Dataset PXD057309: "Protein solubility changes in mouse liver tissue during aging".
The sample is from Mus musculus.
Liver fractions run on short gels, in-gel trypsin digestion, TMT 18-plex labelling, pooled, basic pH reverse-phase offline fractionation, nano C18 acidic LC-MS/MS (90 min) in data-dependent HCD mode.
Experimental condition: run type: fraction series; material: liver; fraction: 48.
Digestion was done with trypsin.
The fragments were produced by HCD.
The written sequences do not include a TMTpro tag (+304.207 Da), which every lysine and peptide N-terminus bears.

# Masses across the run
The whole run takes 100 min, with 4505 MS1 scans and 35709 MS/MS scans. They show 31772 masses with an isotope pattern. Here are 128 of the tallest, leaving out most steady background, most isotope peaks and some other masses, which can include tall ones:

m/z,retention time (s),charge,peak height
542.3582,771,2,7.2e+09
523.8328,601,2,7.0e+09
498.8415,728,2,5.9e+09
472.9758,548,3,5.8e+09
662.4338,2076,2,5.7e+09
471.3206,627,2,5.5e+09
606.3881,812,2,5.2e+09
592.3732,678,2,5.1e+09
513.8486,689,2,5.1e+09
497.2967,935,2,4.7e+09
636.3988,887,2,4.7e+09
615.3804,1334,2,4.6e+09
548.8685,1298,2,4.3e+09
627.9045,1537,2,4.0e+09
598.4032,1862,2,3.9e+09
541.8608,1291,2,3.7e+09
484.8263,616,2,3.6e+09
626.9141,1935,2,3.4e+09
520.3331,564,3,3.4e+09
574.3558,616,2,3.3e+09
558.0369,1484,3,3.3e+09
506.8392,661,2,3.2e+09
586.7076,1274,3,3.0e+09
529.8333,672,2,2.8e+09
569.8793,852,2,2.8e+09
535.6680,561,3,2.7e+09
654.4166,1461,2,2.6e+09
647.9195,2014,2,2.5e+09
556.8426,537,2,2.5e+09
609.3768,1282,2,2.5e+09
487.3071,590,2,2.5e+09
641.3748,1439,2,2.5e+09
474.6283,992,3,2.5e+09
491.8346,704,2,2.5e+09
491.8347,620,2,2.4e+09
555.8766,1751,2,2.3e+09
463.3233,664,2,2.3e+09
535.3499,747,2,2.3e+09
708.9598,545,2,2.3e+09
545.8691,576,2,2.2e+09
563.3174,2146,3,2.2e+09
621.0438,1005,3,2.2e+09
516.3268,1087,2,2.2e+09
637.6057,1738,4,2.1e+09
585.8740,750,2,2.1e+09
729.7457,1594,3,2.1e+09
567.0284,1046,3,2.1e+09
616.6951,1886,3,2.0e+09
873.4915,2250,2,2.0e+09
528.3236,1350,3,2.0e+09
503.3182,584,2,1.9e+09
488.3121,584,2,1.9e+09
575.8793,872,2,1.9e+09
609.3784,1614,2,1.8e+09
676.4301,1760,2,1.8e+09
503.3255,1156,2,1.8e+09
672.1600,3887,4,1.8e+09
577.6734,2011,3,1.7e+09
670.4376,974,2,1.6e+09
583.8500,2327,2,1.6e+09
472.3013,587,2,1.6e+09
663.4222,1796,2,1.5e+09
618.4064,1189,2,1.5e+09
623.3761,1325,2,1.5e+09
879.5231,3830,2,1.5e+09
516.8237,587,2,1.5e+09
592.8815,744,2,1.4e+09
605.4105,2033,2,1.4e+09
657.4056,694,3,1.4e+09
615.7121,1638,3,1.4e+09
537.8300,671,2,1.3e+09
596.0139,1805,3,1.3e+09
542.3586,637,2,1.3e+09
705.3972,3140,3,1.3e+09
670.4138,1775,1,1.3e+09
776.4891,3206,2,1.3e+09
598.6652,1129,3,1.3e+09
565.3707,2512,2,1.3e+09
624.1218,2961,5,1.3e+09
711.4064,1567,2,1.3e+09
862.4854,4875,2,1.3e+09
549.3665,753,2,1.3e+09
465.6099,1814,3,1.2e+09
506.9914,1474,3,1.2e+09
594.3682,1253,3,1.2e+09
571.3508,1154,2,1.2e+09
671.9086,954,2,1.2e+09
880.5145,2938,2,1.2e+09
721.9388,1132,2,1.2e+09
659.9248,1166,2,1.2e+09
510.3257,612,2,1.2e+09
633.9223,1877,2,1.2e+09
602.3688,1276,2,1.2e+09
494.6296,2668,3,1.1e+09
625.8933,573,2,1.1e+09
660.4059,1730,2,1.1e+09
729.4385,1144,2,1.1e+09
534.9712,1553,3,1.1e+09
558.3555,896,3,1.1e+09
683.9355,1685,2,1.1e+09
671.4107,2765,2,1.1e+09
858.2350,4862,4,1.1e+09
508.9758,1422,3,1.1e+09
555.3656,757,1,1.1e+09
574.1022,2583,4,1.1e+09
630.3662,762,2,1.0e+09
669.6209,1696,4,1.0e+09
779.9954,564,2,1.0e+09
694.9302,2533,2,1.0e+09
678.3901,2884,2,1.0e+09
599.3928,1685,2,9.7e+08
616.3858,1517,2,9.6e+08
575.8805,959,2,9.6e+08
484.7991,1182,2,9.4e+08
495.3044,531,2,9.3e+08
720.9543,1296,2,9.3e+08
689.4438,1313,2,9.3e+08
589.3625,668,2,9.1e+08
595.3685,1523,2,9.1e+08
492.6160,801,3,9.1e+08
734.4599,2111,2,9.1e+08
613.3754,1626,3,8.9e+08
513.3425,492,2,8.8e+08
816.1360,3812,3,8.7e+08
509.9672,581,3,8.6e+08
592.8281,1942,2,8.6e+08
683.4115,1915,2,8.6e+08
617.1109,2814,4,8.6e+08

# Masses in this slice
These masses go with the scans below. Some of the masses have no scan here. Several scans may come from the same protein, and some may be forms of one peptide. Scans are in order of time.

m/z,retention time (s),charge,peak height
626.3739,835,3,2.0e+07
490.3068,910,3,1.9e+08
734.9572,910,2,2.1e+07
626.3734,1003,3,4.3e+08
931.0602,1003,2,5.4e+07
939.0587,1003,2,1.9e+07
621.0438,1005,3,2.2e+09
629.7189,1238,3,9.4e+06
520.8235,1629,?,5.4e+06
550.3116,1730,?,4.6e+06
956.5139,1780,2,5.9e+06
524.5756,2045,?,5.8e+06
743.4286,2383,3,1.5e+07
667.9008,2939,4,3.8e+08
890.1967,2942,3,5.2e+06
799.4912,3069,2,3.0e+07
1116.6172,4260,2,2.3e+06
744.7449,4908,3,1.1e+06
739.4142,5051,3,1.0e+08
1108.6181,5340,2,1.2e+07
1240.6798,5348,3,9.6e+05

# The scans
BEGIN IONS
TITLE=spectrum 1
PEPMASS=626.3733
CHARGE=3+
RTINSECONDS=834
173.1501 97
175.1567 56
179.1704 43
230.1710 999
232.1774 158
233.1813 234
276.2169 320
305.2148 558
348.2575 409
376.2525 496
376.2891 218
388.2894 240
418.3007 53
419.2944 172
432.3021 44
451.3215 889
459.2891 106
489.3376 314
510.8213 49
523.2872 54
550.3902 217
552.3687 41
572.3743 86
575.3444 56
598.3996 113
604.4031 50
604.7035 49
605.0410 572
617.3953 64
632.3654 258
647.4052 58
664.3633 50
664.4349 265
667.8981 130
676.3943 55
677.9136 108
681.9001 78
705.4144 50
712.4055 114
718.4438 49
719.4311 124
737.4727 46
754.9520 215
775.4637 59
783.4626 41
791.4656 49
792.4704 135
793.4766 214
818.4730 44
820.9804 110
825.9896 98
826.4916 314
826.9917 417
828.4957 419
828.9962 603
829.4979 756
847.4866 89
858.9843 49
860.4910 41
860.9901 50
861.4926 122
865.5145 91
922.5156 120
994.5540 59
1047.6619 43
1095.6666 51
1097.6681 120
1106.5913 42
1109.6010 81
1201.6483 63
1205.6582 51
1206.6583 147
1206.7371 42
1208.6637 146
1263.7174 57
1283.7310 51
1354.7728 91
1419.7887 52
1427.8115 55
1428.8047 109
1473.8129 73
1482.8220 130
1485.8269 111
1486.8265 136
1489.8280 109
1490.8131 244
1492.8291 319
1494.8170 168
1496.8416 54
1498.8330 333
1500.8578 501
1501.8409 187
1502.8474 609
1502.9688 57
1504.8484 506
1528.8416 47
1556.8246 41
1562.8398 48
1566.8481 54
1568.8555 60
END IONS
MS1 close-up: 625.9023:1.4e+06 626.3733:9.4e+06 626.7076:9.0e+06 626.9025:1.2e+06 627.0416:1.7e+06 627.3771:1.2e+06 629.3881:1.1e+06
Marked peaks:
451.32	y(1) +K
550.39	y(2) +V
664.43	y(3) +N
793.48	y(4) +E
922.52	y(5) +E
677.91	y(6) 2+ +K
376.25	b(1) +A
523.29	b(2) +M[+15.9949]
664.36	b(6) 2+
647.41	y(3)-NH3
775.46	y(4)-H2O
459.29	b(2)-CH4SO
1263.72	b(6)-CH4SO
348.26	a(1)
605.04	parent-CH4SO 3+
305.21	cleaved tag
Best hit: AM[+15.9949]KEENVK (0.99)
Source protein: Carbamoyl-phosphate synthase [ammonia], mitochondrial (Cps1, Q8C196)

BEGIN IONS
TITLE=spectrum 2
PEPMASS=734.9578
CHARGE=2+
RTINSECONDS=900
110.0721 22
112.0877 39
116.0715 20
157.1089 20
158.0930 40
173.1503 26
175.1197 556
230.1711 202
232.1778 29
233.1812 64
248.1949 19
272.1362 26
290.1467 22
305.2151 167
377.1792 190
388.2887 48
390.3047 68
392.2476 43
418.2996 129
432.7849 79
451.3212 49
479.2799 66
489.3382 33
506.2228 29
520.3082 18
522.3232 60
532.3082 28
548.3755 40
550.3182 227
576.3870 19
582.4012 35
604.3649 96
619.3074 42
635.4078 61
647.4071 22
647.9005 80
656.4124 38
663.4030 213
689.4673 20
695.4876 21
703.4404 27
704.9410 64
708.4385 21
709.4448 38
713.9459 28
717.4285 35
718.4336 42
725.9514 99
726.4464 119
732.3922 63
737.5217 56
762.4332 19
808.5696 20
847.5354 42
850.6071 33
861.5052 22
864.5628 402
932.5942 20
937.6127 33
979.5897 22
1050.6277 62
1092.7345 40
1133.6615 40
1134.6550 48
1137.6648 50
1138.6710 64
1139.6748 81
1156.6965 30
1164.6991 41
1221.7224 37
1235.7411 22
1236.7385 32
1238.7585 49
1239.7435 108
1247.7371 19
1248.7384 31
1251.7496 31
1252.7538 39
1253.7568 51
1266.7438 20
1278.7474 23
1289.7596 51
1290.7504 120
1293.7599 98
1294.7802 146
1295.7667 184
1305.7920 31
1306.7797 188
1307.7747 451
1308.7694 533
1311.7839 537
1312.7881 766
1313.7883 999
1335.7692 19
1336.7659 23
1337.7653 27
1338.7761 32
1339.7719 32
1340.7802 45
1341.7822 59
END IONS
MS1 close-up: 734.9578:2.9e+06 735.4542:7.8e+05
Marked peaks:
175.12	y(1) +R
290.15	y(2) +D
377.18	y(3) +S
506.22	y(4) +E
619.31	y(5) +L
732.39	y(6) +I
737.52	b(1) +K
850.61	b(2) +I
1092.73	b(4) +LE
647.90	b(6) 2+ +SD
157.11	y(1)-H2O
158.09	y(1)-NH3
272.14	y(2)-H2O
725.95	parent-H2O 2+
726.45	parent-NH3 2+
112.09	imm(R-NH3)
305.22	cleaved tag
Best hit: KILESDR (0.99)
Source protein: Carbamoyl-phosphate synthase [ammonia], mitochondrial (Cps1, Q8C196)

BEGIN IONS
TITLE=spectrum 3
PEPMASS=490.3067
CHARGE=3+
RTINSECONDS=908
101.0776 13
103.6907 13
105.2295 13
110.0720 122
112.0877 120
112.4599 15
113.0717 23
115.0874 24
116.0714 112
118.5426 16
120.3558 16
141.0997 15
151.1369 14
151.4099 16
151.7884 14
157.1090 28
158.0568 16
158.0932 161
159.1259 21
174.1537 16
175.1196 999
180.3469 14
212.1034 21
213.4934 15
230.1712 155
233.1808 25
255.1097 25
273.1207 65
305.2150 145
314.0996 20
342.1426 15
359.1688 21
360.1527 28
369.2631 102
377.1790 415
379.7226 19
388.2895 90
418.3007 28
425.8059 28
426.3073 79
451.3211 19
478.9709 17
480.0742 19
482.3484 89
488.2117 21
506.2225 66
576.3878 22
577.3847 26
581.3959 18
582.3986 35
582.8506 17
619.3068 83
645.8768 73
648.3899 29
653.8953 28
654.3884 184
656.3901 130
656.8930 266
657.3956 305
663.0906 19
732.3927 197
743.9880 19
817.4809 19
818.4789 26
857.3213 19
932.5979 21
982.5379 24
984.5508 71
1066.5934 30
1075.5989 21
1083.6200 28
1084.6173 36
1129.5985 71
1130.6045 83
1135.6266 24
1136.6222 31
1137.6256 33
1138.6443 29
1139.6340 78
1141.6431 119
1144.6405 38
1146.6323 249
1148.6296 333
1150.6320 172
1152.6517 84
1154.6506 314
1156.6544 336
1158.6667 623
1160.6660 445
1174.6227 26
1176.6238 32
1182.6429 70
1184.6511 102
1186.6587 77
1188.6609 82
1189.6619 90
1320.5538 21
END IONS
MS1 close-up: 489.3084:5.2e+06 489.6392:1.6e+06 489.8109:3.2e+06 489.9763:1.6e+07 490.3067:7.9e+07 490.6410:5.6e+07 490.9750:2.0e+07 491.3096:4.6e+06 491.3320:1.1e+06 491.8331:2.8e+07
Same neutral mass as scan 2, at another charge and at about the same time. Shared peaks include that scan's y(1), y(3), y(4), y(5) and y(6).
Marked peaks:
175.12	y(1) +R
377.18	y(3) +SD
506.22	y(4) +E
619.31	y(5) +L
732.39	y(6) +I
369.26	b(1) 2+ +K
425.81	b(2) 2+ +I
482.35	b(3) 2+ +L
157.11	y(1)-H2O
158.09	y(1)-NH3
273.12	y(2)-NH3
359.17	y(3)-H2O
360.15	y(3)-NH3
488.21	y(4)-H2O
112.09	imm(R-NH3)
305.22	cleaved tag
Best hit: KILESDR (0.95)
Source protein: Carbamoyl-phosphate synthase [ammonia], mitochondrial (Cps1, Q8C196)

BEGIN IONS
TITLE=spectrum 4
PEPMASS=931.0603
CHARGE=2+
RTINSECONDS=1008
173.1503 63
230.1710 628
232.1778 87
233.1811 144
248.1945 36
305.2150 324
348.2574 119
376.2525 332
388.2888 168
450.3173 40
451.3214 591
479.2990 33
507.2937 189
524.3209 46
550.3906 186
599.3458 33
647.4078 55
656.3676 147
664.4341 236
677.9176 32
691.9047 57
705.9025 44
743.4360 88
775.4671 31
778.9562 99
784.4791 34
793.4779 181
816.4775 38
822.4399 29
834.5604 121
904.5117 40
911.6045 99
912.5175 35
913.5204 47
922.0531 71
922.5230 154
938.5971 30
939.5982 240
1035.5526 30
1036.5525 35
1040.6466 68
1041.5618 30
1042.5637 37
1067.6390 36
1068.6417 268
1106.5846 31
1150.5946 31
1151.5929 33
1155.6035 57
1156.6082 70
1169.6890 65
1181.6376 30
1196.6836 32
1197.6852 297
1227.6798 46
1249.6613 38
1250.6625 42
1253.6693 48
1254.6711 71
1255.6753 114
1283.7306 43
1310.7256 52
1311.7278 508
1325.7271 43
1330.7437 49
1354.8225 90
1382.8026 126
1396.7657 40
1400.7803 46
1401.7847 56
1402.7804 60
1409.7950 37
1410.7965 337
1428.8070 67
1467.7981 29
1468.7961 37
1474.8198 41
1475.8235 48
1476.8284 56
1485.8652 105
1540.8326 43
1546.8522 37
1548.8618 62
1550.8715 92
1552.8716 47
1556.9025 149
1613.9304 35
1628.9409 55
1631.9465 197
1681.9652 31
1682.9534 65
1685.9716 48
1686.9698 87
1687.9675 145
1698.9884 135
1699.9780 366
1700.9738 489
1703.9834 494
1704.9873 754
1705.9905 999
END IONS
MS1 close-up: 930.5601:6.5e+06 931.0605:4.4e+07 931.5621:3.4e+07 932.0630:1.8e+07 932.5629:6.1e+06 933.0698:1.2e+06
Against scan 1, this peptide measures about 15.99 Da lighter. Recurring here: that scan's b(1), y(1), y(2), y(3), y(4), y(5) and y(6) 2+. Shifted by that mass, divided by the ion's charge: scan 1's b(2) to 507.29, b(6) 2+ to 656.37.
Marked peaks:
451.32	y(1) +K
550.39	y(2) +V
664.43	y(3) +N
793.48	y(4) +E
922.52	y(5) +E
1354.82	y(6) +K
677.92	y(6) 2+
1485.87	y(7) +M
743.44	y(7) 2+
376.25	b(1) +A
507.29	b(2) +M
939.60	b(3) +K
1068.64	b(4) +E
1197.69	b(5) +E
599.35	b(5) 2+
1311.73	b(6) +N
656.37	b(6) 2+
1410.80	b(7) +V
705.90	b(7) 2+
647.41	y(3)-NH3
775.47	y(4)-H2O
904.51	y(5)-H2O
348.26	a(1)
479.30	a(2)
911.60	a(3)
1040.65	a(4)
1169.69	a(5)
1283.73	a(6)
1382.80	a(7)
922.05	parent-H2O 2+
822.44	int. MKEE
305.22	cleaved tag
Best hit: AMKEENVK (0.99)
Source protein: Carbamoyl-phosphate synthase [ammonia], mitochondrial (Cps1, Q8C196)

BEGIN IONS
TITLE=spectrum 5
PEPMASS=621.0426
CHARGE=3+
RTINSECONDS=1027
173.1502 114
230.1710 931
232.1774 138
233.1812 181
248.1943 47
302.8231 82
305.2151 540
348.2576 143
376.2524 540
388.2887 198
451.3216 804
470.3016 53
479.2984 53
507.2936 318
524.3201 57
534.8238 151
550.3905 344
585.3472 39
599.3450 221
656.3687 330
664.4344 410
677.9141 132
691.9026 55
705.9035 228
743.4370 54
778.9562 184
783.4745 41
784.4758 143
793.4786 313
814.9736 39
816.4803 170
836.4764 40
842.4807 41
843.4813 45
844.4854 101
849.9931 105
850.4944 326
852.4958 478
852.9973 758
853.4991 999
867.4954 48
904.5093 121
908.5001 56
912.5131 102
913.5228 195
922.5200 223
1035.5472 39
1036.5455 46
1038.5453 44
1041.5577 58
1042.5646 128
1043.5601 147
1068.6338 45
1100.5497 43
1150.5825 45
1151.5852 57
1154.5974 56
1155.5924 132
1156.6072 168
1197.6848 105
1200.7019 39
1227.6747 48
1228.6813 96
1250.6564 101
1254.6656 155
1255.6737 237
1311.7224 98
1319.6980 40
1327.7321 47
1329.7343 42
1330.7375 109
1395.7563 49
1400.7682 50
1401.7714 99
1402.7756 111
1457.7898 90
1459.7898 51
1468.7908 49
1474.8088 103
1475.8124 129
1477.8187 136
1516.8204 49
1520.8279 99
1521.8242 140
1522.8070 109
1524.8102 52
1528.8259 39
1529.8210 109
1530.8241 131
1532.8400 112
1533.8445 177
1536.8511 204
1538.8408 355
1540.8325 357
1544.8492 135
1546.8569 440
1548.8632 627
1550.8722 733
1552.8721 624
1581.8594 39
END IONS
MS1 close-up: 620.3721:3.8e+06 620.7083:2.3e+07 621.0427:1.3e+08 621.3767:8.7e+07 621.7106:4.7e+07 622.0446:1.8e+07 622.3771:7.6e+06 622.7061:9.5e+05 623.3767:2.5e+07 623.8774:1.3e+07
The same neutral mass as scan 4, in a different charge state and at about the same time. Shared peaks include that scan's b(7) 2+, y(1), y(2), y(3), y(4), y(5), y(6) 2+ and y(7) 2+.
Marked peaks:
451.32	y(1) +K
550.39	y(2) +V
664.43	y(3) +N
793.48	y(4) +E
922.52	y(5) +E
677.91	y(6) 2+ +K
743.44	y(7) 2+ +M
376.25	b(1) +A
507.29	b(2) +M
470.30	b(3) 2+ +K
1068.63	b(4) +E
534.82	b(4) 2+
1197.68	b(5) +E
599.35	b(5) 2+
1311.72	b(6) +N
656.37	b(6) 2+
705.90	b(7) 2+ +V
904.51	y(5)-H2O
348.26	a(1)
479.30	a(2)
305.22	cleaved tag
Best hit: AMKEENVK (0.99)
Source protein: Carbamoyl-phosphate synthase [ammonia], mitochondrial (Cps1, Q8C196)

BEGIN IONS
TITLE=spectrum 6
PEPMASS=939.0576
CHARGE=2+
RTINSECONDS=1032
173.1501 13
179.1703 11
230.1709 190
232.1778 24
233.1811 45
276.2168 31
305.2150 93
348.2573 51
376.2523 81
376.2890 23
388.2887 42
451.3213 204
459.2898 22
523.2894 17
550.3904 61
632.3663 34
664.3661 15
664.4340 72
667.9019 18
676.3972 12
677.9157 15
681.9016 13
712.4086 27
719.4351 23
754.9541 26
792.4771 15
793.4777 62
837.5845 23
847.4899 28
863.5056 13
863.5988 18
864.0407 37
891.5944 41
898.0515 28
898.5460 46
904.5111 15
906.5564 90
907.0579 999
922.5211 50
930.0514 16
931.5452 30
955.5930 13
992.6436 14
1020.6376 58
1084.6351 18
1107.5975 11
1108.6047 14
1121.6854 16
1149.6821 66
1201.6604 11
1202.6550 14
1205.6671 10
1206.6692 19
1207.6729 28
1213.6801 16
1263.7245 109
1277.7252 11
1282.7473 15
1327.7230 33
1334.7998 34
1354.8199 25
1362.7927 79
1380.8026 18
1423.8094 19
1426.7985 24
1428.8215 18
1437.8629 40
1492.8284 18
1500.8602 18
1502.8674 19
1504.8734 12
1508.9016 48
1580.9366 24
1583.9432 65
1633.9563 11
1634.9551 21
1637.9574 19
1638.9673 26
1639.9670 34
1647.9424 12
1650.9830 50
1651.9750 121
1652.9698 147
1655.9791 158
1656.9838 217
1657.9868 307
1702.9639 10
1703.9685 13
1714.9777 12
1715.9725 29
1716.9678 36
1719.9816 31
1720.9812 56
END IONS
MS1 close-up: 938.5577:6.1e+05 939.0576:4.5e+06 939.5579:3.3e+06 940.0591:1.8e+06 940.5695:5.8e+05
Same neutral mass as scan 1, in a different charge state, but 3 min later. Recurring here: that scan's b(2), b(6) 2+, y(1), y(2), y(3), y(4), y(5) and y(6) 2+.
Marked peaks:
451.32	y(1) +K
550.39	y(2) +V
664.43	y(3) +N
793.48	y(4) +E
922.52	y(5) +E
1354.82	y(6) +K
677.92	y(6) 2+
376.25	b(1) +A
523.29	b(2) +M[+15.9949]
955.59	b(3) +K
1084.64	b(4) +E
1213.68	b(5) +E
1327.72	b(6) +N
664.37	b(6) 2+
1426.80	b(7) +V
904.51	y(5)-H2O
1437.86	y(7)-CH4SO
459.29	b(2)-CH4SO
891.59	b(3)-CH4SO
1020.64	b(4)-CH4SO
1149.68	b(5)-CH4SO
1263.72	b(6)-CH4SO
1362.79	b(7)-CH4SO
348.26	a(1)
907.06	parent-CH4SO 2+
930.05	parent-H2O 2+
305.22	cleaved tag
Best hit: AM[+15.9949]KEENVK (0.99)
Source protein: Carbamoyl-phosphate synthase [ammonia], mitochondrial (Cps1, Q8C196)

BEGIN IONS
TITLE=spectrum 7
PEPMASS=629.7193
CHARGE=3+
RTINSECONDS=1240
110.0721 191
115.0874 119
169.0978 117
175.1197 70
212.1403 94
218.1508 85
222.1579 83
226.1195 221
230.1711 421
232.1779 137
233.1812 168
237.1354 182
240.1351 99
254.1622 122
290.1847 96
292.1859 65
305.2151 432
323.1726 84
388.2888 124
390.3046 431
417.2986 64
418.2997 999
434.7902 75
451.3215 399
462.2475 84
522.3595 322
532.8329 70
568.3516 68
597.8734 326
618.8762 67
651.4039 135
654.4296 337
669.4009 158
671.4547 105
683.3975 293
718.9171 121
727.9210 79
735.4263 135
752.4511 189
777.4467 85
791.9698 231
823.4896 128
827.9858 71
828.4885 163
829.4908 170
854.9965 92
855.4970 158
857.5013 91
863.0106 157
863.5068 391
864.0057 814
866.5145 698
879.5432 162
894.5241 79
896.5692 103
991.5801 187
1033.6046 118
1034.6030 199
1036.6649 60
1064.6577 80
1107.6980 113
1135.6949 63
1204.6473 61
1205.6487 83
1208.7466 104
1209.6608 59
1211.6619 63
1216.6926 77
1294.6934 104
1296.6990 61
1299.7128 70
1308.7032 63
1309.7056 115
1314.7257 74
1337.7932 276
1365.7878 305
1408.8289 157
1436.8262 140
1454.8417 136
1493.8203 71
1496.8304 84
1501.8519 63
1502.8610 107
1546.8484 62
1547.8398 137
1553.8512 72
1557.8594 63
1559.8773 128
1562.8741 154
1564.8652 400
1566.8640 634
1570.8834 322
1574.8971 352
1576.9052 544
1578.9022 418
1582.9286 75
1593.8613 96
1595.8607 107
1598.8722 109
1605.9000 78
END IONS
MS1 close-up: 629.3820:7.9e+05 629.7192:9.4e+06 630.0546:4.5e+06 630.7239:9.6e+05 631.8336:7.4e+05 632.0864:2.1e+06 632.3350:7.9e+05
Marked peaks:
451.32	y(1) +K
522.36	y(2) +A
651.40	y(3) +E
752.45	y(4) +T
823.49	y(5) +A
894.52	y(6) +A
991.58	y(7) +P
1216.69	y(9) +PQ
735.43	y(11) 2+ +PR
418.30	b(1) +I
671.45	b(3) +PR
896.57	b(5) +PQ
1064.66	b(7) +PA
532.83	b(7) 2+
1135.69	b(8) +A
568.35	b(8) 2+
618.88	b(9) 2+ +T
1365.79	b(10) +E
683.40	b(10) 2+
1436.83	b(11) +A
718.92	b(11) 2+
654.43	b(3)-NH3
879.54	b(5)-NH3
390.30	a(1)
1036.66	a(7)
1107.70	a(8)
1337.79	a(10)
1408.83	a(11)
240.14	int. PAA
323.17	int. PQP
305.22	cleaved tag
Best hit: IPRPQPAATEAK (0.99)
Source protein: La-related protein 4 (Larp4, Q8BWW4)

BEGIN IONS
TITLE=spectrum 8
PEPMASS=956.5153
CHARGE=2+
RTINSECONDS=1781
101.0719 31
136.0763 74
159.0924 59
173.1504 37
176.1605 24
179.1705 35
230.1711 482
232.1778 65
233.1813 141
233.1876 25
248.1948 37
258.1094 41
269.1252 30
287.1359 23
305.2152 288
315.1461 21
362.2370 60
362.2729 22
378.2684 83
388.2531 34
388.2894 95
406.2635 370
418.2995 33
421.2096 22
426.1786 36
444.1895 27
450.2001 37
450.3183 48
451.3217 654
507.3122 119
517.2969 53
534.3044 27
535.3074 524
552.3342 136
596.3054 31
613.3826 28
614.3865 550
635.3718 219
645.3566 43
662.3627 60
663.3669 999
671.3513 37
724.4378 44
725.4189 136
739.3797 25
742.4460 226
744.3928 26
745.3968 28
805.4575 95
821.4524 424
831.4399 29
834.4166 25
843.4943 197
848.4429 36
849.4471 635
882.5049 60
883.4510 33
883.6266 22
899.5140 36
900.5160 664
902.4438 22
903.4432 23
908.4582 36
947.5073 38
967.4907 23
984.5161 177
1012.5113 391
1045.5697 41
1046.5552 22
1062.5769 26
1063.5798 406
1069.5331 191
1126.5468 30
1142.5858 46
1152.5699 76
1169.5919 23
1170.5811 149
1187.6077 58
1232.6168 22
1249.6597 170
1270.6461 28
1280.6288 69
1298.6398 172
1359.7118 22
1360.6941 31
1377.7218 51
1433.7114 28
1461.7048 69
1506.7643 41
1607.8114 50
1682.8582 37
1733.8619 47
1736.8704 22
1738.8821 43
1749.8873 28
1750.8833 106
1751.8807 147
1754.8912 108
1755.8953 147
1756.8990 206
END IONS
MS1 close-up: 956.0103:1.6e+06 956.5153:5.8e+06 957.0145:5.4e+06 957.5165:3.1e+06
Marked peaks:
451.32	y(1) +K
614.39	y(2) +Y
742.45	y(3) +Q
843.49	y(4) +T
900.52	y(5) +G
1063.58	y(6) +Y
1249.66	y(7) +W
1377.72	y(8) +Q
1506.76	y(9) +E
406.26	b(1) +T
535.31	b(2) +E
663.37	b(3) +Q
849.45	b(4) +W
1012.51	b(5) +Y
1069.53	b(6) +G
1170.58	b(7) +T
1298.64	b(8) +Q
1461.70	b(9) +Y
724.44	y(3)-H2O
725.42	y(3)-NH3
882.50	y(5)-H2O
1045.57	y(6)-H2O
1046.56	y(6)-NH3
1359.71	y(8)-H2O
1360.69	y(8)-NH3
517.30	b(2)-H2O
645.36	b(3)-H2O
831.44	b(4)-H2O
1152.57	b(7)-H2O
1280.63	b(8)-H2O
378.27	a(1)
507.31	a(2)
635.37	a(3)
821.45	a(4)
984.52	a(5)
1142.59	a(7)
1270.65	a(8)
1433.71	a(9)
947.51	parent-H2O 2+
258.11	int. EQ
269.13	int. GTQ-H2O
287.14	int. GTQ
315.15	int. QW
426.18	int. EQW-H2O
444.19	int. EQW
450.20	int. YGTQ
101.07	imm(Q)
136.08	imm(Y)
159.09	imm(W)
305.22	cleaved tag
Best hit: TEQWYGTQYK (0.99)
Source protein: Insulin-degrading enzyme (Ide, Q9JHR7)

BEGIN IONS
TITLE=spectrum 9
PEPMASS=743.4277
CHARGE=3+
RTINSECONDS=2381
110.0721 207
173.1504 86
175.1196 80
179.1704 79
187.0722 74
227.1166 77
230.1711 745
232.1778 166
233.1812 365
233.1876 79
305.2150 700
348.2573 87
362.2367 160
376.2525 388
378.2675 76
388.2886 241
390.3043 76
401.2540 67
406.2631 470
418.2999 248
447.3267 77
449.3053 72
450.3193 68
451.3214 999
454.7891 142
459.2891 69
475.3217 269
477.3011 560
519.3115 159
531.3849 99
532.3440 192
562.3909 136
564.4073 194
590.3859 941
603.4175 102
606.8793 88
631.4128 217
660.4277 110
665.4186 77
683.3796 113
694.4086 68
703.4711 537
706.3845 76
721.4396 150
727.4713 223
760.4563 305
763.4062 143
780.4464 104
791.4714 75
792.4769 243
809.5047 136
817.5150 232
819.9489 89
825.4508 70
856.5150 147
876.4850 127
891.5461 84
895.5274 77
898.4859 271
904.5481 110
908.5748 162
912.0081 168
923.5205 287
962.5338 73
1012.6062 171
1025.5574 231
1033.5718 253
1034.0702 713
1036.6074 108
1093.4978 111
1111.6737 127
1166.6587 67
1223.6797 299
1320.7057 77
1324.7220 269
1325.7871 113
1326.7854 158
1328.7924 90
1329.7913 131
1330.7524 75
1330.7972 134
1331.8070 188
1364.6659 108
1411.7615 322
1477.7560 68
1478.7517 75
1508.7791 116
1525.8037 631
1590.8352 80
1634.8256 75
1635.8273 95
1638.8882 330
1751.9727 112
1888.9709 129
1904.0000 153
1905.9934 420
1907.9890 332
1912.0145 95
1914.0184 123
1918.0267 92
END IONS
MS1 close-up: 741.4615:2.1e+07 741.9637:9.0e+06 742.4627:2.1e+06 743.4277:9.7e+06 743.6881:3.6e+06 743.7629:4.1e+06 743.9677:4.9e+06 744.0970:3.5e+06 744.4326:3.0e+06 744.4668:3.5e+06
Marked peaks:
451.32	y(1) +K
809.50	y(4) +AMR
908.57	y(5) +V
454.79	y(5) 2+
519.31	y(6) 2+ +E
1166.66	y(7) +E
1223.68	y(8) +G
1324.72	y(9) +T
1411.76	y(10) +S
706.38	y(10) 2+
1525.80	y(11) +N
763.41	y(11) 2+
1638.89	y(12) +I
819.95	y(12) 2+
1751.97	y(13) +L
876.49	y(13) 2+
912.01	y(14) 2+ +A
406.26	b(1) +T
477.30	b(2) +A
590.39	b(3) +L
703.47	b(4) +I
817.52	b(5) +N
904.55	b(6) +S
1320.71	b(10)
721.44	y(3)-NH3
792.48	y(4)-NH3
891.55	y(5)-NH3
1508.78	y(11)-NH3
459.29	b(2)-H2O
378.27	a(1)
449.31	a(2)
562.39	a(3)
187.07	int. GE
305.22	cleaved tag
Best hit: TALINSTGEEVAMRK (0.99)
Source protein: Prelamin-A/C (Lmna, P48678)
Likely co-fragmented peptide: AVGVEYIK [z=2] - b(2) 475.32, b(3) 532.34, y(2) 564.41, b(4) 631.41, y(3) 727.47, b(5) 760.46, y(4) 856.52, b(6) 923.52, y(6) 1012.61, b(7) 1036.61, y(7) 1111.67

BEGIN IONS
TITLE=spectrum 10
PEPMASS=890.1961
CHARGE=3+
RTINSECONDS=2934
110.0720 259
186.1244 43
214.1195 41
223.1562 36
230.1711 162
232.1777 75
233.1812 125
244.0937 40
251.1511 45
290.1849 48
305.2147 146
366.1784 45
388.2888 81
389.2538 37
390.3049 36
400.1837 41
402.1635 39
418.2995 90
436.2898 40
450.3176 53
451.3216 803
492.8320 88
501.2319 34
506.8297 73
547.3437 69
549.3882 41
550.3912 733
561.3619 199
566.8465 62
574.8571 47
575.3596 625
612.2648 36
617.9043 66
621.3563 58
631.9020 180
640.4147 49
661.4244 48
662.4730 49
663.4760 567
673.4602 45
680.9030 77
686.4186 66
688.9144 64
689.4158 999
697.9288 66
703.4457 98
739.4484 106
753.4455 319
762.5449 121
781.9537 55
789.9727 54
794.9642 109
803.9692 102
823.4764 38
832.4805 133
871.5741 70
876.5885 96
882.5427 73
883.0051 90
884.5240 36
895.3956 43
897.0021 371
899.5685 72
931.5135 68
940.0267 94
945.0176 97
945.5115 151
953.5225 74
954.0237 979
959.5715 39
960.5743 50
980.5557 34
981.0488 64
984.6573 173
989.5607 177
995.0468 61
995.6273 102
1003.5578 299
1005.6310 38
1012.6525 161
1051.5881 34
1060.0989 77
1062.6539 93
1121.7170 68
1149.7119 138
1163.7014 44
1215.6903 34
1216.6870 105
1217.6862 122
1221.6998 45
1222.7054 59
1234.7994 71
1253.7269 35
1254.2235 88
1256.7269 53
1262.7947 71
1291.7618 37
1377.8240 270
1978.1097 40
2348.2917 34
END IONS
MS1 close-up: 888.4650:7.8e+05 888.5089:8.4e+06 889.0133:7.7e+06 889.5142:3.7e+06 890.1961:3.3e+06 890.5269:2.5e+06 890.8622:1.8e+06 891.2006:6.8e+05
Marked peaks:
451.32	y(1) +K
550.39	y(2) +V
663.48	y(3) +I
762.54	y(4) +V
876.59	y(5) +N
1005.63	y(6) +E
1062.65	y(7) +G
1163.70	y(8) +T
1291.76	y(9) +Q
418.30	b(1) +L
547.34	b(2) +E
703.45	b(3) +R
899.57	b(5) +PV
1012.65	b(6) +I
506.83	b(6) 2+
1149.71	b(7) +H
575.36	b(7) 2+
1262.79	b(8) +I
631.90	b(8) 2+
1377.82	b(9) +D
689.42	b(9) 2+
753.45	b(10) 2+ +Q
803.97	b(11) 2+ +T
832.48	b(12) 2+ +G
897.00	b(13) 2+ +E
954.02	b(14) 2+ +N
1003.56	b(15) 2+ +V
1060.10	b(16) 2+ +I
686.42	b(3)-NH3
882.54	b(5)-NH3
995.63	b(6)-NH3
566.85	b(7)-NH3 2+
680.90	b(9)-NH3 2+
794.96	b(11)-H2O 2+
823.48	b(12)-H2O 2+
945.02	b(14)-H2O 2+
945.51	b(14)-NH3 2+
995.05	b(15)-NH3 2+
1051.59	b(16)-NH3 2+
390.30	a(1)
871.57	a(5)
984.66	a(6)
1121.72	a(7)
1234.80	a(8)
884.52	parent-NH3 3+
186.12	int. NV-CO
214.12	int. NV
223.16	int. IH-CO
244.09	int. DQ
251.15	int. IH
366.18	int. HID
400.18	int. GENV
402.16	int. DQTG
110.07	imm(H)
305.21	cleaved tag
Best hit: LERPVIHIDQTGENVIVK (0.99)
Source protein: Amine oxidase [flavin-containing] B (Maob, Q8BW75)

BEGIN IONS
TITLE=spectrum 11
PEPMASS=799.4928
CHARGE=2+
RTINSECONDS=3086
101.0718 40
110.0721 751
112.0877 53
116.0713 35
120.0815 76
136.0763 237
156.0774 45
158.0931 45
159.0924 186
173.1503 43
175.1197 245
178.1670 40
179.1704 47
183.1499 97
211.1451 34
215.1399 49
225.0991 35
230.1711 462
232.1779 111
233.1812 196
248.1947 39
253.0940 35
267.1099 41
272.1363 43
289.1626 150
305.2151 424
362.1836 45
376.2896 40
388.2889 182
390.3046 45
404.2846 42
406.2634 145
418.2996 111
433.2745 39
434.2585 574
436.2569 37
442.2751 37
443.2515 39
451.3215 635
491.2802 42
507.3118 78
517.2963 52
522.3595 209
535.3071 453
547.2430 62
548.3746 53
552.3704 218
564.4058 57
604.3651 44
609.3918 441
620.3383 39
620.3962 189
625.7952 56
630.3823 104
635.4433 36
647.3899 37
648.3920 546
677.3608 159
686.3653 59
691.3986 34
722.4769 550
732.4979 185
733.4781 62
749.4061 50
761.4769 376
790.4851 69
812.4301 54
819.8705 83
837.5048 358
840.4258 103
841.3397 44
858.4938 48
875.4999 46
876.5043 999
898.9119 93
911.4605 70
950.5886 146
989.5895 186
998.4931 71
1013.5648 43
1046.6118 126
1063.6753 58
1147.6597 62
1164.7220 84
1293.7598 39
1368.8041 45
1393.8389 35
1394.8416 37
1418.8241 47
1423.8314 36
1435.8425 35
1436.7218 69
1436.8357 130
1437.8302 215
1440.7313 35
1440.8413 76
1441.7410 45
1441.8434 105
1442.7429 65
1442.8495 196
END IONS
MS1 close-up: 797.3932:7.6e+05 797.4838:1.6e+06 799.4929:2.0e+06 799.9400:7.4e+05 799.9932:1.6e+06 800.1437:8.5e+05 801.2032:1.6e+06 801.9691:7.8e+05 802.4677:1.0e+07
Marked peaks:
451.32	y(1) +K
552.37	y(2) +T
609.39	y(3) +G
722.48	y(4) +L
837.50	y(5) +D
950.59	y(6) +I
1063.68	y(7) +L
1164.72	y(8) +T
434.26	b(1) +E
535.31	b(2) +T
648.39	b(3) +L
761.48	b(4) +I
876.50	b(5) +D
989.59	b(6) +L
1046.61	b(7) +G
1147.66	b(8) +T
517.30	b(2)-H2O
630.38	b(3)-H2O
858.49	b(5)-H2O
406.26	a(1)
507.31	a(2)
620.40	a(3)
733.48	a(4)
790.49	parent-H2O 2+
215.14	int. TL
443.25	int. TLID
305.22	cleaved tag
Best hit: ETLIDLGTK (0.99)
Source protein: Carbamoyl-phosphate synthase [ammonia], mitochondrial (Cps1, Q8C196)

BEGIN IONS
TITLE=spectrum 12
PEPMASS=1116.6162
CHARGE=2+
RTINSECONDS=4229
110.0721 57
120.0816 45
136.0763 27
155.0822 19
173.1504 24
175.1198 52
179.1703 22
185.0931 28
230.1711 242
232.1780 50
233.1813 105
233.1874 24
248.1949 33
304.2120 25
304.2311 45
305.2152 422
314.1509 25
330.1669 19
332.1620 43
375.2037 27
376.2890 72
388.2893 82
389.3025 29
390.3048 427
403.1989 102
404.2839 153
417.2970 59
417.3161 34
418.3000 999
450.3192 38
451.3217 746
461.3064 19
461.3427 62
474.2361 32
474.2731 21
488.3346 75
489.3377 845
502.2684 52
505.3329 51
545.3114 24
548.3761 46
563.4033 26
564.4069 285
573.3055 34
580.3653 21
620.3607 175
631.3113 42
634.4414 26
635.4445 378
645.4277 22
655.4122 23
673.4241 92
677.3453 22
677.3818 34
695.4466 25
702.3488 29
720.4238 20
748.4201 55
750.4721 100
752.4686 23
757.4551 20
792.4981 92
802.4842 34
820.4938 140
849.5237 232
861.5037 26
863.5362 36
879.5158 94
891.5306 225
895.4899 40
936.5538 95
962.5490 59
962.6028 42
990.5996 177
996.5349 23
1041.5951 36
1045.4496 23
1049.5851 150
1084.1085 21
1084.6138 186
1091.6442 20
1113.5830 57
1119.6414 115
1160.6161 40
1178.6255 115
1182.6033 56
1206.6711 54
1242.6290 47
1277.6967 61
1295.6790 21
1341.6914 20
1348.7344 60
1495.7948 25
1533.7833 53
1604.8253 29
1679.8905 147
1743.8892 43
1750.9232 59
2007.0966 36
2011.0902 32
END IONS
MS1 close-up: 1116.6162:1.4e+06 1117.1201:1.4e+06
Marked peaks:
451.32	y(1) +K
564.41	y(2) +L
635.44	y(3) +A
750.47	y(4) +D
879.52	y(5) +E
1113.58	y(7) +SM[+15.9949]
1242.63	y(8) +E
1341.69	y(9) +V
1743.89	y(13)
418.30	b(1) +I
489.34	b(2) +A
673.42	b(4) +PS
820.49	b(5) +F
891.53	b(6) +A
990.60	b(7) +V
1119.64	b(8) +E
1206.67	b(9) +S
861.50	y(5)-H2O
962.55	y(6)-CH4SO
1049.59	y(7)-CH4SO
1178.63	y(8)-CH4SO
1277.70	y(9)-CH4SO
1348.73	y(10)-CH4SO
1495.79	y(11)-CH4SO
1679.89	y(13)-CH4SO
1750.92	y(14)-CH4SO
655.41	b(4)-H2O
802.48	b(5)-H2O
1533.78	b(12)-CH4SO
1604.83	b(13)-CH4SO
390.30	a(1)
461.34	a(2)
645.43	a(4)
792.50	a(5)
863.54	a(6)
962.60	a(7)
1091.64	a(8)
1084.61	parent-CH4SO 2+
185.09	int. PS
314.15	int. PSF-H2O
332.16	int. PSF
403.20	int. APSF
502.27	int. PSFAV
631.31	int. PSFAVE
120.08	imm(F)
305.22	cleaved tag
Best hit: IAPSFAVESM[+15.9949]EDALK (0.99)
Source protein: Carbamoyl-phosphate synthase [ammonia], mitochondrial (Cps1, Q8C196)

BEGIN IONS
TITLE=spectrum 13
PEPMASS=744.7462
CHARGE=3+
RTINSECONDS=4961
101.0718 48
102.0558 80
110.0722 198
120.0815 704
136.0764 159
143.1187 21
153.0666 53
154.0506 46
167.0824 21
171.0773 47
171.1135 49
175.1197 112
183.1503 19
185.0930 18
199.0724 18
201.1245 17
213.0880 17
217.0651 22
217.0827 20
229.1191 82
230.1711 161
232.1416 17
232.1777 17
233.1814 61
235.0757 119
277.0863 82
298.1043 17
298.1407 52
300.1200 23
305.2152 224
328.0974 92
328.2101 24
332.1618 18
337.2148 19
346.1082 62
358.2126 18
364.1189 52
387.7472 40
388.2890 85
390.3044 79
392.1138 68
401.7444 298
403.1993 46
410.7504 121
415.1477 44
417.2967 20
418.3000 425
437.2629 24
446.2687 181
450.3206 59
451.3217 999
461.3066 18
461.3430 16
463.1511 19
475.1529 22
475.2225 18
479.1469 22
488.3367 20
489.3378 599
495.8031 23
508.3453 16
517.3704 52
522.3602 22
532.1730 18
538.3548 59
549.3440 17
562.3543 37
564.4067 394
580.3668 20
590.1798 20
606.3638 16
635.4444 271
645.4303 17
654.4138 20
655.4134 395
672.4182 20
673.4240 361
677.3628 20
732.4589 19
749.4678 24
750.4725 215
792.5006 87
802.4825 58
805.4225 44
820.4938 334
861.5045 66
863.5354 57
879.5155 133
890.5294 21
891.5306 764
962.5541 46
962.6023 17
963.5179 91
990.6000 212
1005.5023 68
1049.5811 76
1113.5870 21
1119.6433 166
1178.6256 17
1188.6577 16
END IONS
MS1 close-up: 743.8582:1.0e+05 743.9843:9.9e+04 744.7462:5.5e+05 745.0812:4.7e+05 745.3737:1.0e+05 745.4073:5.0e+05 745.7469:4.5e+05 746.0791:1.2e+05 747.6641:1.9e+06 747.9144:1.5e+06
The same neutral mass as scan 12, in a different charge state, but 12 min later. The peaks in common include scan 12's b(7), b(8), y(1), y(2), y(3), y(4), y(5) and y(7).
Marked peaks:
451.32	y(1) +K
564.41	y(2) +L
635.44	y(3) +A
750.47	y(4) +D
879.52	y(5) +E
1113.59	y(7) +SM[+15.9949]
418.30	b(1) +I
489.34	b(2) +A
673.42	b(4) +PS
820.49	b(5) +F
891.53	b(6) +A
990.60	b(7) +V
1119.64	b(8) +E
732.46	y(4)-H2O
861.50	y(5)-H2O
962.55	y(6)-CH4SO
1049.58	y(7)-CH4SO
1178.63	y(8)-CH4SO
655.41	b(4)-H2O
802.48	b(5)-H2O
1188.66	b(9)-H2O
390.30	a(1)
461.34	a(2)
645.43	a(4)
792.50	a(5)
863.54	a(6)
962.60	a(7)
143.12	int. AV-CO
167.08	int. PS-H2O
171.11	int. AV
185.09	int. PS
199.07	int. ES-H2O
201.12	int. VE-CO
217.07	int. SM[+15.9949]-H2O
217.08	int. ES
229.12	int. VE
235.08	int. SM[+15.9949]
277.09	int. M[+15.9949]E
332.16	int. PSF
346.11	int. ESM[+15.9949]-H2O
364.12	int. ESM[+15.9949]
392.11	int. M[+15.9949]ED
403.20	int. APSF
463.15	int. M[+15.9949]EDA
479.15	int. SM[+15.9949]ED
102.06	imm(E)
120.08	imm(F)
305.22	cleaved tag
Best hit: IAPSFAVESM[+15.9949]EDALK (0.99)
Source protein: Carbamoyl-phosphate synthase [ammonia], mitochondrial (Cps1, Q8C196)

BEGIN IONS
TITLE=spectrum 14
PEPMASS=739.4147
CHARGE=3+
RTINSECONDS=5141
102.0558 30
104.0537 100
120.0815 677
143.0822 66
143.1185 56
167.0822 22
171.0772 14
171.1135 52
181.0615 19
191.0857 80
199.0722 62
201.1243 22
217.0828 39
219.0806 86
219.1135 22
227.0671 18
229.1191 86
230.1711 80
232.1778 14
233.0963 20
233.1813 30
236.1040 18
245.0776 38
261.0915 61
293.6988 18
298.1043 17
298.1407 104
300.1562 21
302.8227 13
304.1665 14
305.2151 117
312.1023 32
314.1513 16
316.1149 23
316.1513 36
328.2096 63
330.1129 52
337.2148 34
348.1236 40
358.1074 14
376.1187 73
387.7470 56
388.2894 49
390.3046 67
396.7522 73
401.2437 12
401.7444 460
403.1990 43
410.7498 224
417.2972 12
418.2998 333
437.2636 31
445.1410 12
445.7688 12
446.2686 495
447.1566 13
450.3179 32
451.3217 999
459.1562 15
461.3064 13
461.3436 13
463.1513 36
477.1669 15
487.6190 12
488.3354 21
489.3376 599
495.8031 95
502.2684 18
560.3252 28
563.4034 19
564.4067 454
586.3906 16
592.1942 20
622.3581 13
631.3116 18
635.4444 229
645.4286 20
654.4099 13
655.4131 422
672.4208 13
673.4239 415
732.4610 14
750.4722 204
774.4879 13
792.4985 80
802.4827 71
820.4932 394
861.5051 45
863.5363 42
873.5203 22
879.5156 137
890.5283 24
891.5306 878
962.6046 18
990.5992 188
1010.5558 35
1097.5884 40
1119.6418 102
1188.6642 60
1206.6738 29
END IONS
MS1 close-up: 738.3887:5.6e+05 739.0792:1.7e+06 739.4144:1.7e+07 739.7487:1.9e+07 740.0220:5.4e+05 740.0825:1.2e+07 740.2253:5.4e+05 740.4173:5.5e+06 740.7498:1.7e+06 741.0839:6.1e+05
Against scan 13, this peptide measures about 15.99 Da lighter. Shared peaks include scan 13's b(6), b(7), b(8), y(1), y(2), y(3), y(4) and y(5). Shifted by that mass: that scan's y(7) to 1097.59.
Marked peaks:
451.32	y(1) +K
564.41	y(2) +L
635.44	y(3) +A
750.47	y(4) +D
879.52	y(5) +E
1010.56	y(6) +M
1097.59	y(7) +S
418.30	b(1) +I
489.34	b(2) +A
586.39	b(3) +P
673.42	b(4) +S
820.49	b(5) +F
891.53	b(6) +A
990.60	b(7) +V
1119.64	b(8) +E
1206.67	b(9) +S
732.46	y(4)-H2O
861.51	y(5)-H2O
655.41	b(4)-H2O
802.48	b(5)-H2O
873.52	b(6)-H2O
1188.66	b(9)-H2O
390.30	a(1)
461.34	a(2)
645.43	a(4)
792.50	a(5)
863.54	a(6)
962.60	a(7)
143.12	int. AV-CO
171.11	int. AV
191.09	int. SM-CO
199.07	int. ES-H2O
201.12	int. VE-CO
217.08	int. ES
219.08	int. SM
219.11	int. FA
227.07	int. ED-H2O
229.12	int. VE
233.10	int. ME-CO
245.08	int. ED
261.09	int. ME
298.10	int. EDA-H2O
298.14	int. VES-H2O
300.16	int. AVE
316.11	int. EDA
316.15	int. VES
330.11	int. ESM-H2O
348.12	int. ESM
358.11	int. MED-H2O
376.12	int. MED
403.20	int. APSF
447.16	int. MEDA
463.15	int. SMED
477.17	int. ESME
502.27	int. PSFAV
631.31	int. PSFAVE
102.06	imm(E)
104.05	imm(M)
120.08	imm(F)
305.22	cleaved tag
Best hit: IAPSFAVESMEDALK (0.99)
Source protein: Carbamoyl-phosphate synthase [ammonia], mitochondrial (Cps1, Q8C196)

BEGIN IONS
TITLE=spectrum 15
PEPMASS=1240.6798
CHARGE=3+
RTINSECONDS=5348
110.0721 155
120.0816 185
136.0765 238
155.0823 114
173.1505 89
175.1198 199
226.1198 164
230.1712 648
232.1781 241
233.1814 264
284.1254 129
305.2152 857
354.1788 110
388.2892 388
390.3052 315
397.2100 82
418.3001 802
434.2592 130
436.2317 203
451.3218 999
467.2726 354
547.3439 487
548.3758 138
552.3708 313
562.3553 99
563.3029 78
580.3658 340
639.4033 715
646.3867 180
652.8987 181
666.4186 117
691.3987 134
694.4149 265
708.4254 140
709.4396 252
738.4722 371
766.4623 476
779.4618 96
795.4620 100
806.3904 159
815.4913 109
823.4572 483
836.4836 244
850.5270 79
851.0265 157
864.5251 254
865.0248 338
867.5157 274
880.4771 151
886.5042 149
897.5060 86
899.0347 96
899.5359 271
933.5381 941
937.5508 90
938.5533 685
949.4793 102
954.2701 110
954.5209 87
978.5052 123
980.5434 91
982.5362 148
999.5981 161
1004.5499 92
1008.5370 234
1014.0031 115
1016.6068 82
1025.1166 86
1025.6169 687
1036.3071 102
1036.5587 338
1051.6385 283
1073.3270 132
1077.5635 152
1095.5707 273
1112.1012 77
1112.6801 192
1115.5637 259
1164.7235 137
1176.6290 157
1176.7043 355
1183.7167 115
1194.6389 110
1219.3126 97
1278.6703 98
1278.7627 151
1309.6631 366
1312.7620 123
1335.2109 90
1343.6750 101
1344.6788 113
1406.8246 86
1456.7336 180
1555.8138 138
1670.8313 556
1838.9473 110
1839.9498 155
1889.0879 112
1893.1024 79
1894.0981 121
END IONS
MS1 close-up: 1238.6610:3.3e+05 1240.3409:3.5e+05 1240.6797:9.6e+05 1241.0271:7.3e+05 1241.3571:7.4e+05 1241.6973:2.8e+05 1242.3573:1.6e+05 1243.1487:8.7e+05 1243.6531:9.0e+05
Marked peaks:
451.32	y(1) +K
552.37	y(2) +T
639.40	y(3) +S
738.47	y(4) +V
867.52	y(5) +E
434.26	y(5) 2+
938.55	y(6) +A
1051.64	y(7) +I
1164.72	y(8) +L
1278.76	y(9) +N
1406.82	y(10) +Q
1025.62	y(13) 2+ +PNK
418.30	b(1) +I
547.34	b(2) +E
694.41	b(3) +F
823.46	b(4) +E
880.48	b(5) +G
1008.54	b(6) +Q
1095.57	b(7) +S
1194.64	b(8) +V
1309.66	b(9) +D
1456.73	b(10) +F
1555.81	b(11) +V
1670.83	b(12) +D
1278.67	b(17) 2+
1335.21	b(18) 2+ +L
1016.61	y(13)-H2O 2+
1077.56	b(7)-H2O
1176.63	b(8)-H2O
390.31	a(1)
666.42	a(3)
795.46	a(4)
980.54	a(6)
999.60	int. PNKQNL
120.08	imm(F)
305.22	cleaved tag
Best hit: IEFEGQSVDFVDPNKQNLIAEVSTK (0.90)
Source protein: Carbamoyl-phosphate synthase [ammonia], mitochondrial (Cps1, Q8C196)

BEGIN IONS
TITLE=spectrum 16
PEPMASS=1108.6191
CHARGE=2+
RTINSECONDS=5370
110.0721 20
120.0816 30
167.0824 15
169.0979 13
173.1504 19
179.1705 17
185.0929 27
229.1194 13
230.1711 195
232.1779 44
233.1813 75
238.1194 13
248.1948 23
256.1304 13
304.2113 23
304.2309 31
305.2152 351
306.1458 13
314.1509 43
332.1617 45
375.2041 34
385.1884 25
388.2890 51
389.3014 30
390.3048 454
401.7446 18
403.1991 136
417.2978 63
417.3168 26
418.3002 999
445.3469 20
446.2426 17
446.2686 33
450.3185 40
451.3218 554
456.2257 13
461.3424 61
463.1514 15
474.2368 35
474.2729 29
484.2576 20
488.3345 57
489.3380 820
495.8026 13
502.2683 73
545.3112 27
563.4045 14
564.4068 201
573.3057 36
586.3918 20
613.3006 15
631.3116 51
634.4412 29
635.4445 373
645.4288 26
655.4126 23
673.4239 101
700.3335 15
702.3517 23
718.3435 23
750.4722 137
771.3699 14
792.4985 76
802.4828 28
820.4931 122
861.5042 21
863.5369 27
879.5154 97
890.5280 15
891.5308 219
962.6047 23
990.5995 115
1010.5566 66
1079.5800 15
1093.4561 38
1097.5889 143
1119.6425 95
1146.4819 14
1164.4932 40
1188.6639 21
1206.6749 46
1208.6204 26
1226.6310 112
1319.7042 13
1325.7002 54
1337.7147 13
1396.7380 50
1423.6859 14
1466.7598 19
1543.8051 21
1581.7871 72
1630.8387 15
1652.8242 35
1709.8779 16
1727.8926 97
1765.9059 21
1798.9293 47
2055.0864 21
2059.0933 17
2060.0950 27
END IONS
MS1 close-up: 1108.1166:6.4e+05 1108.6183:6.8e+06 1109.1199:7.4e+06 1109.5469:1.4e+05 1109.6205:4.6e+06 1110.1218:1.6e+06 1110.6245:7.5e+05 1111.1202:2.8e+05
The same neutral mass as scan 14, in a different charge state, but 4 min later. Recurring here: that scan's b(9), y(1), y(2), y(3), y(4), y(5), y(6) and y(7).
Marked peaks:
451.32	y(1) +K
564.41	y(2) +L
635.44	y(3) +A
750.47	y(4) +D
879.52	y(5) +E
1010.56	y(6) +M
1097.59	y(7) +S
1226.63	y(8) +E
1325.70	y(9) +V
1396.74	y(10) +A
1543.81	y(11) +F
1630.84	y(12) +S
1727.89	y(13) +P
1798.93	y(14) +A
418.30	b(1) +I
489.34	b(2) +A
586.39	b(3) +P
673.42	b(4) +S
820.49	b(5) +F
891.53	b(6) +A
990.60	b(7) +V
1119.64	b(8) +E
1206.67	b(9) +S
1337.71	b(10) +M
1466.76	b(11) +E
1581.79	b(12) +D
1652.82	b(13) +A
1765.91	b(14) +L
861.50	y(5)-H2O
1079.58	y(7)-H2O
1208.62	y(8)-H2O
1709.88	y(13)-H2O
655.41	b(4)-H2O
802.48	b(5)-H2O
1188.66	b(9)-H2O
1319.70	b(10)-H2O
390.30	a(1)
461.34	a(2)
645.43	a(4)
792.50	a(5)
863.54	a(6)
962.60	a(7)
167.08	int. PS-H2O
169.10	int. AP
185.09	int. PS
229.12	int. VE
238.12	int. APS-H2O
256.13	int. APS
306.15	int. SFA
314.15	int. PSF-H2O
332.16	int. PSF
403.20	int. APSF
463.15	int. SMED
502.27	int. PSFAV
631.31	int. PSFAVE
120.08	imm(F)
305.22	cleaved tag
Best hit: IAPSFAVESMEDALK (0.99)
Source protein: Carbamoyl-phosphate synthase [ammonia], mitochondrial (Cps1, Q8C196)

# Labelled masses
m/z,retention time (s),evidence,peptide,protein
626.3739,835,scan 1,AM[+15.9949]KEENVK,Cps1
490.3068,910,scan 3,KILESDR,Cps1
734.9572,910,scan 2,KILESDR,Cps1
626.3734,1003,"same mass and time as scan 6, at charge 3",AM[+15.9949]KEENVK,Cps1
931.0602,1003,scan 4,AMKEENVK,Cps1
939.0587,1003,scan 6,AM[+15.9949]KEENVK,Cps1
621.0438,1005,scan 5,AMKEENVK,Cps1
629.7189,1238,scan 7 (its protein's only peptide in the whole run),IPRPQPAATEAK,Larp4 (rests on one peptide)
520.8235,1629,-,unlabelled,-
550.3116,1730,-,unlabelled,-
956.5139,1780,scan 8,TEQWYGTQYK,Ide
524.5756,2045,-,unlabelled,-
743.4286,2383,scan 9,TALINSTGEEVAMRK,Lmna
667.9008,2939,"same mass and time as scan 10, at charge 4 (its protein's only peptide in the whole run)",LERPVIHIDQTGENVIVK,Maob (rests on one peptide)
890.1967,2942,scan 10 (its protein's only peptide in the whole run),LERPVIHIDQTGENVIVK,Maob (rests on one peptide)
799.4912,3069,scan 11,ETLIDLGTK,Cps1
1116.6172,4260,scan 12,IAPSFAVESM[+15.9949]EDALK,Cps1
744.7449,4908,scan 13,IAPSFAVESM[+15.9949]EDALK,Cps1
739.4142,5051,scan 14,IAPSFAVESMEDALK,Cps1
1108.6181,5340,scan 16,IAPSFAVESMEDALK,Cps1
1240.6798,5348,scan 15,IEFEGQSVDFVDPNKQNLIAEVSTK,Cps1

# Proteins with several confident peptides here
- Scans 1, 2, 3, 4, 5, 6, 11, 12, 13, 14, 15 and 16: 5 peptides of Carbamoyl-phosphate synthase [ammonia], mitochondrial (Cps1, Q8C196). These scans cover residues 183-207, 280-286, 451-458, 561-575 and 604-612 of its 1500 residues.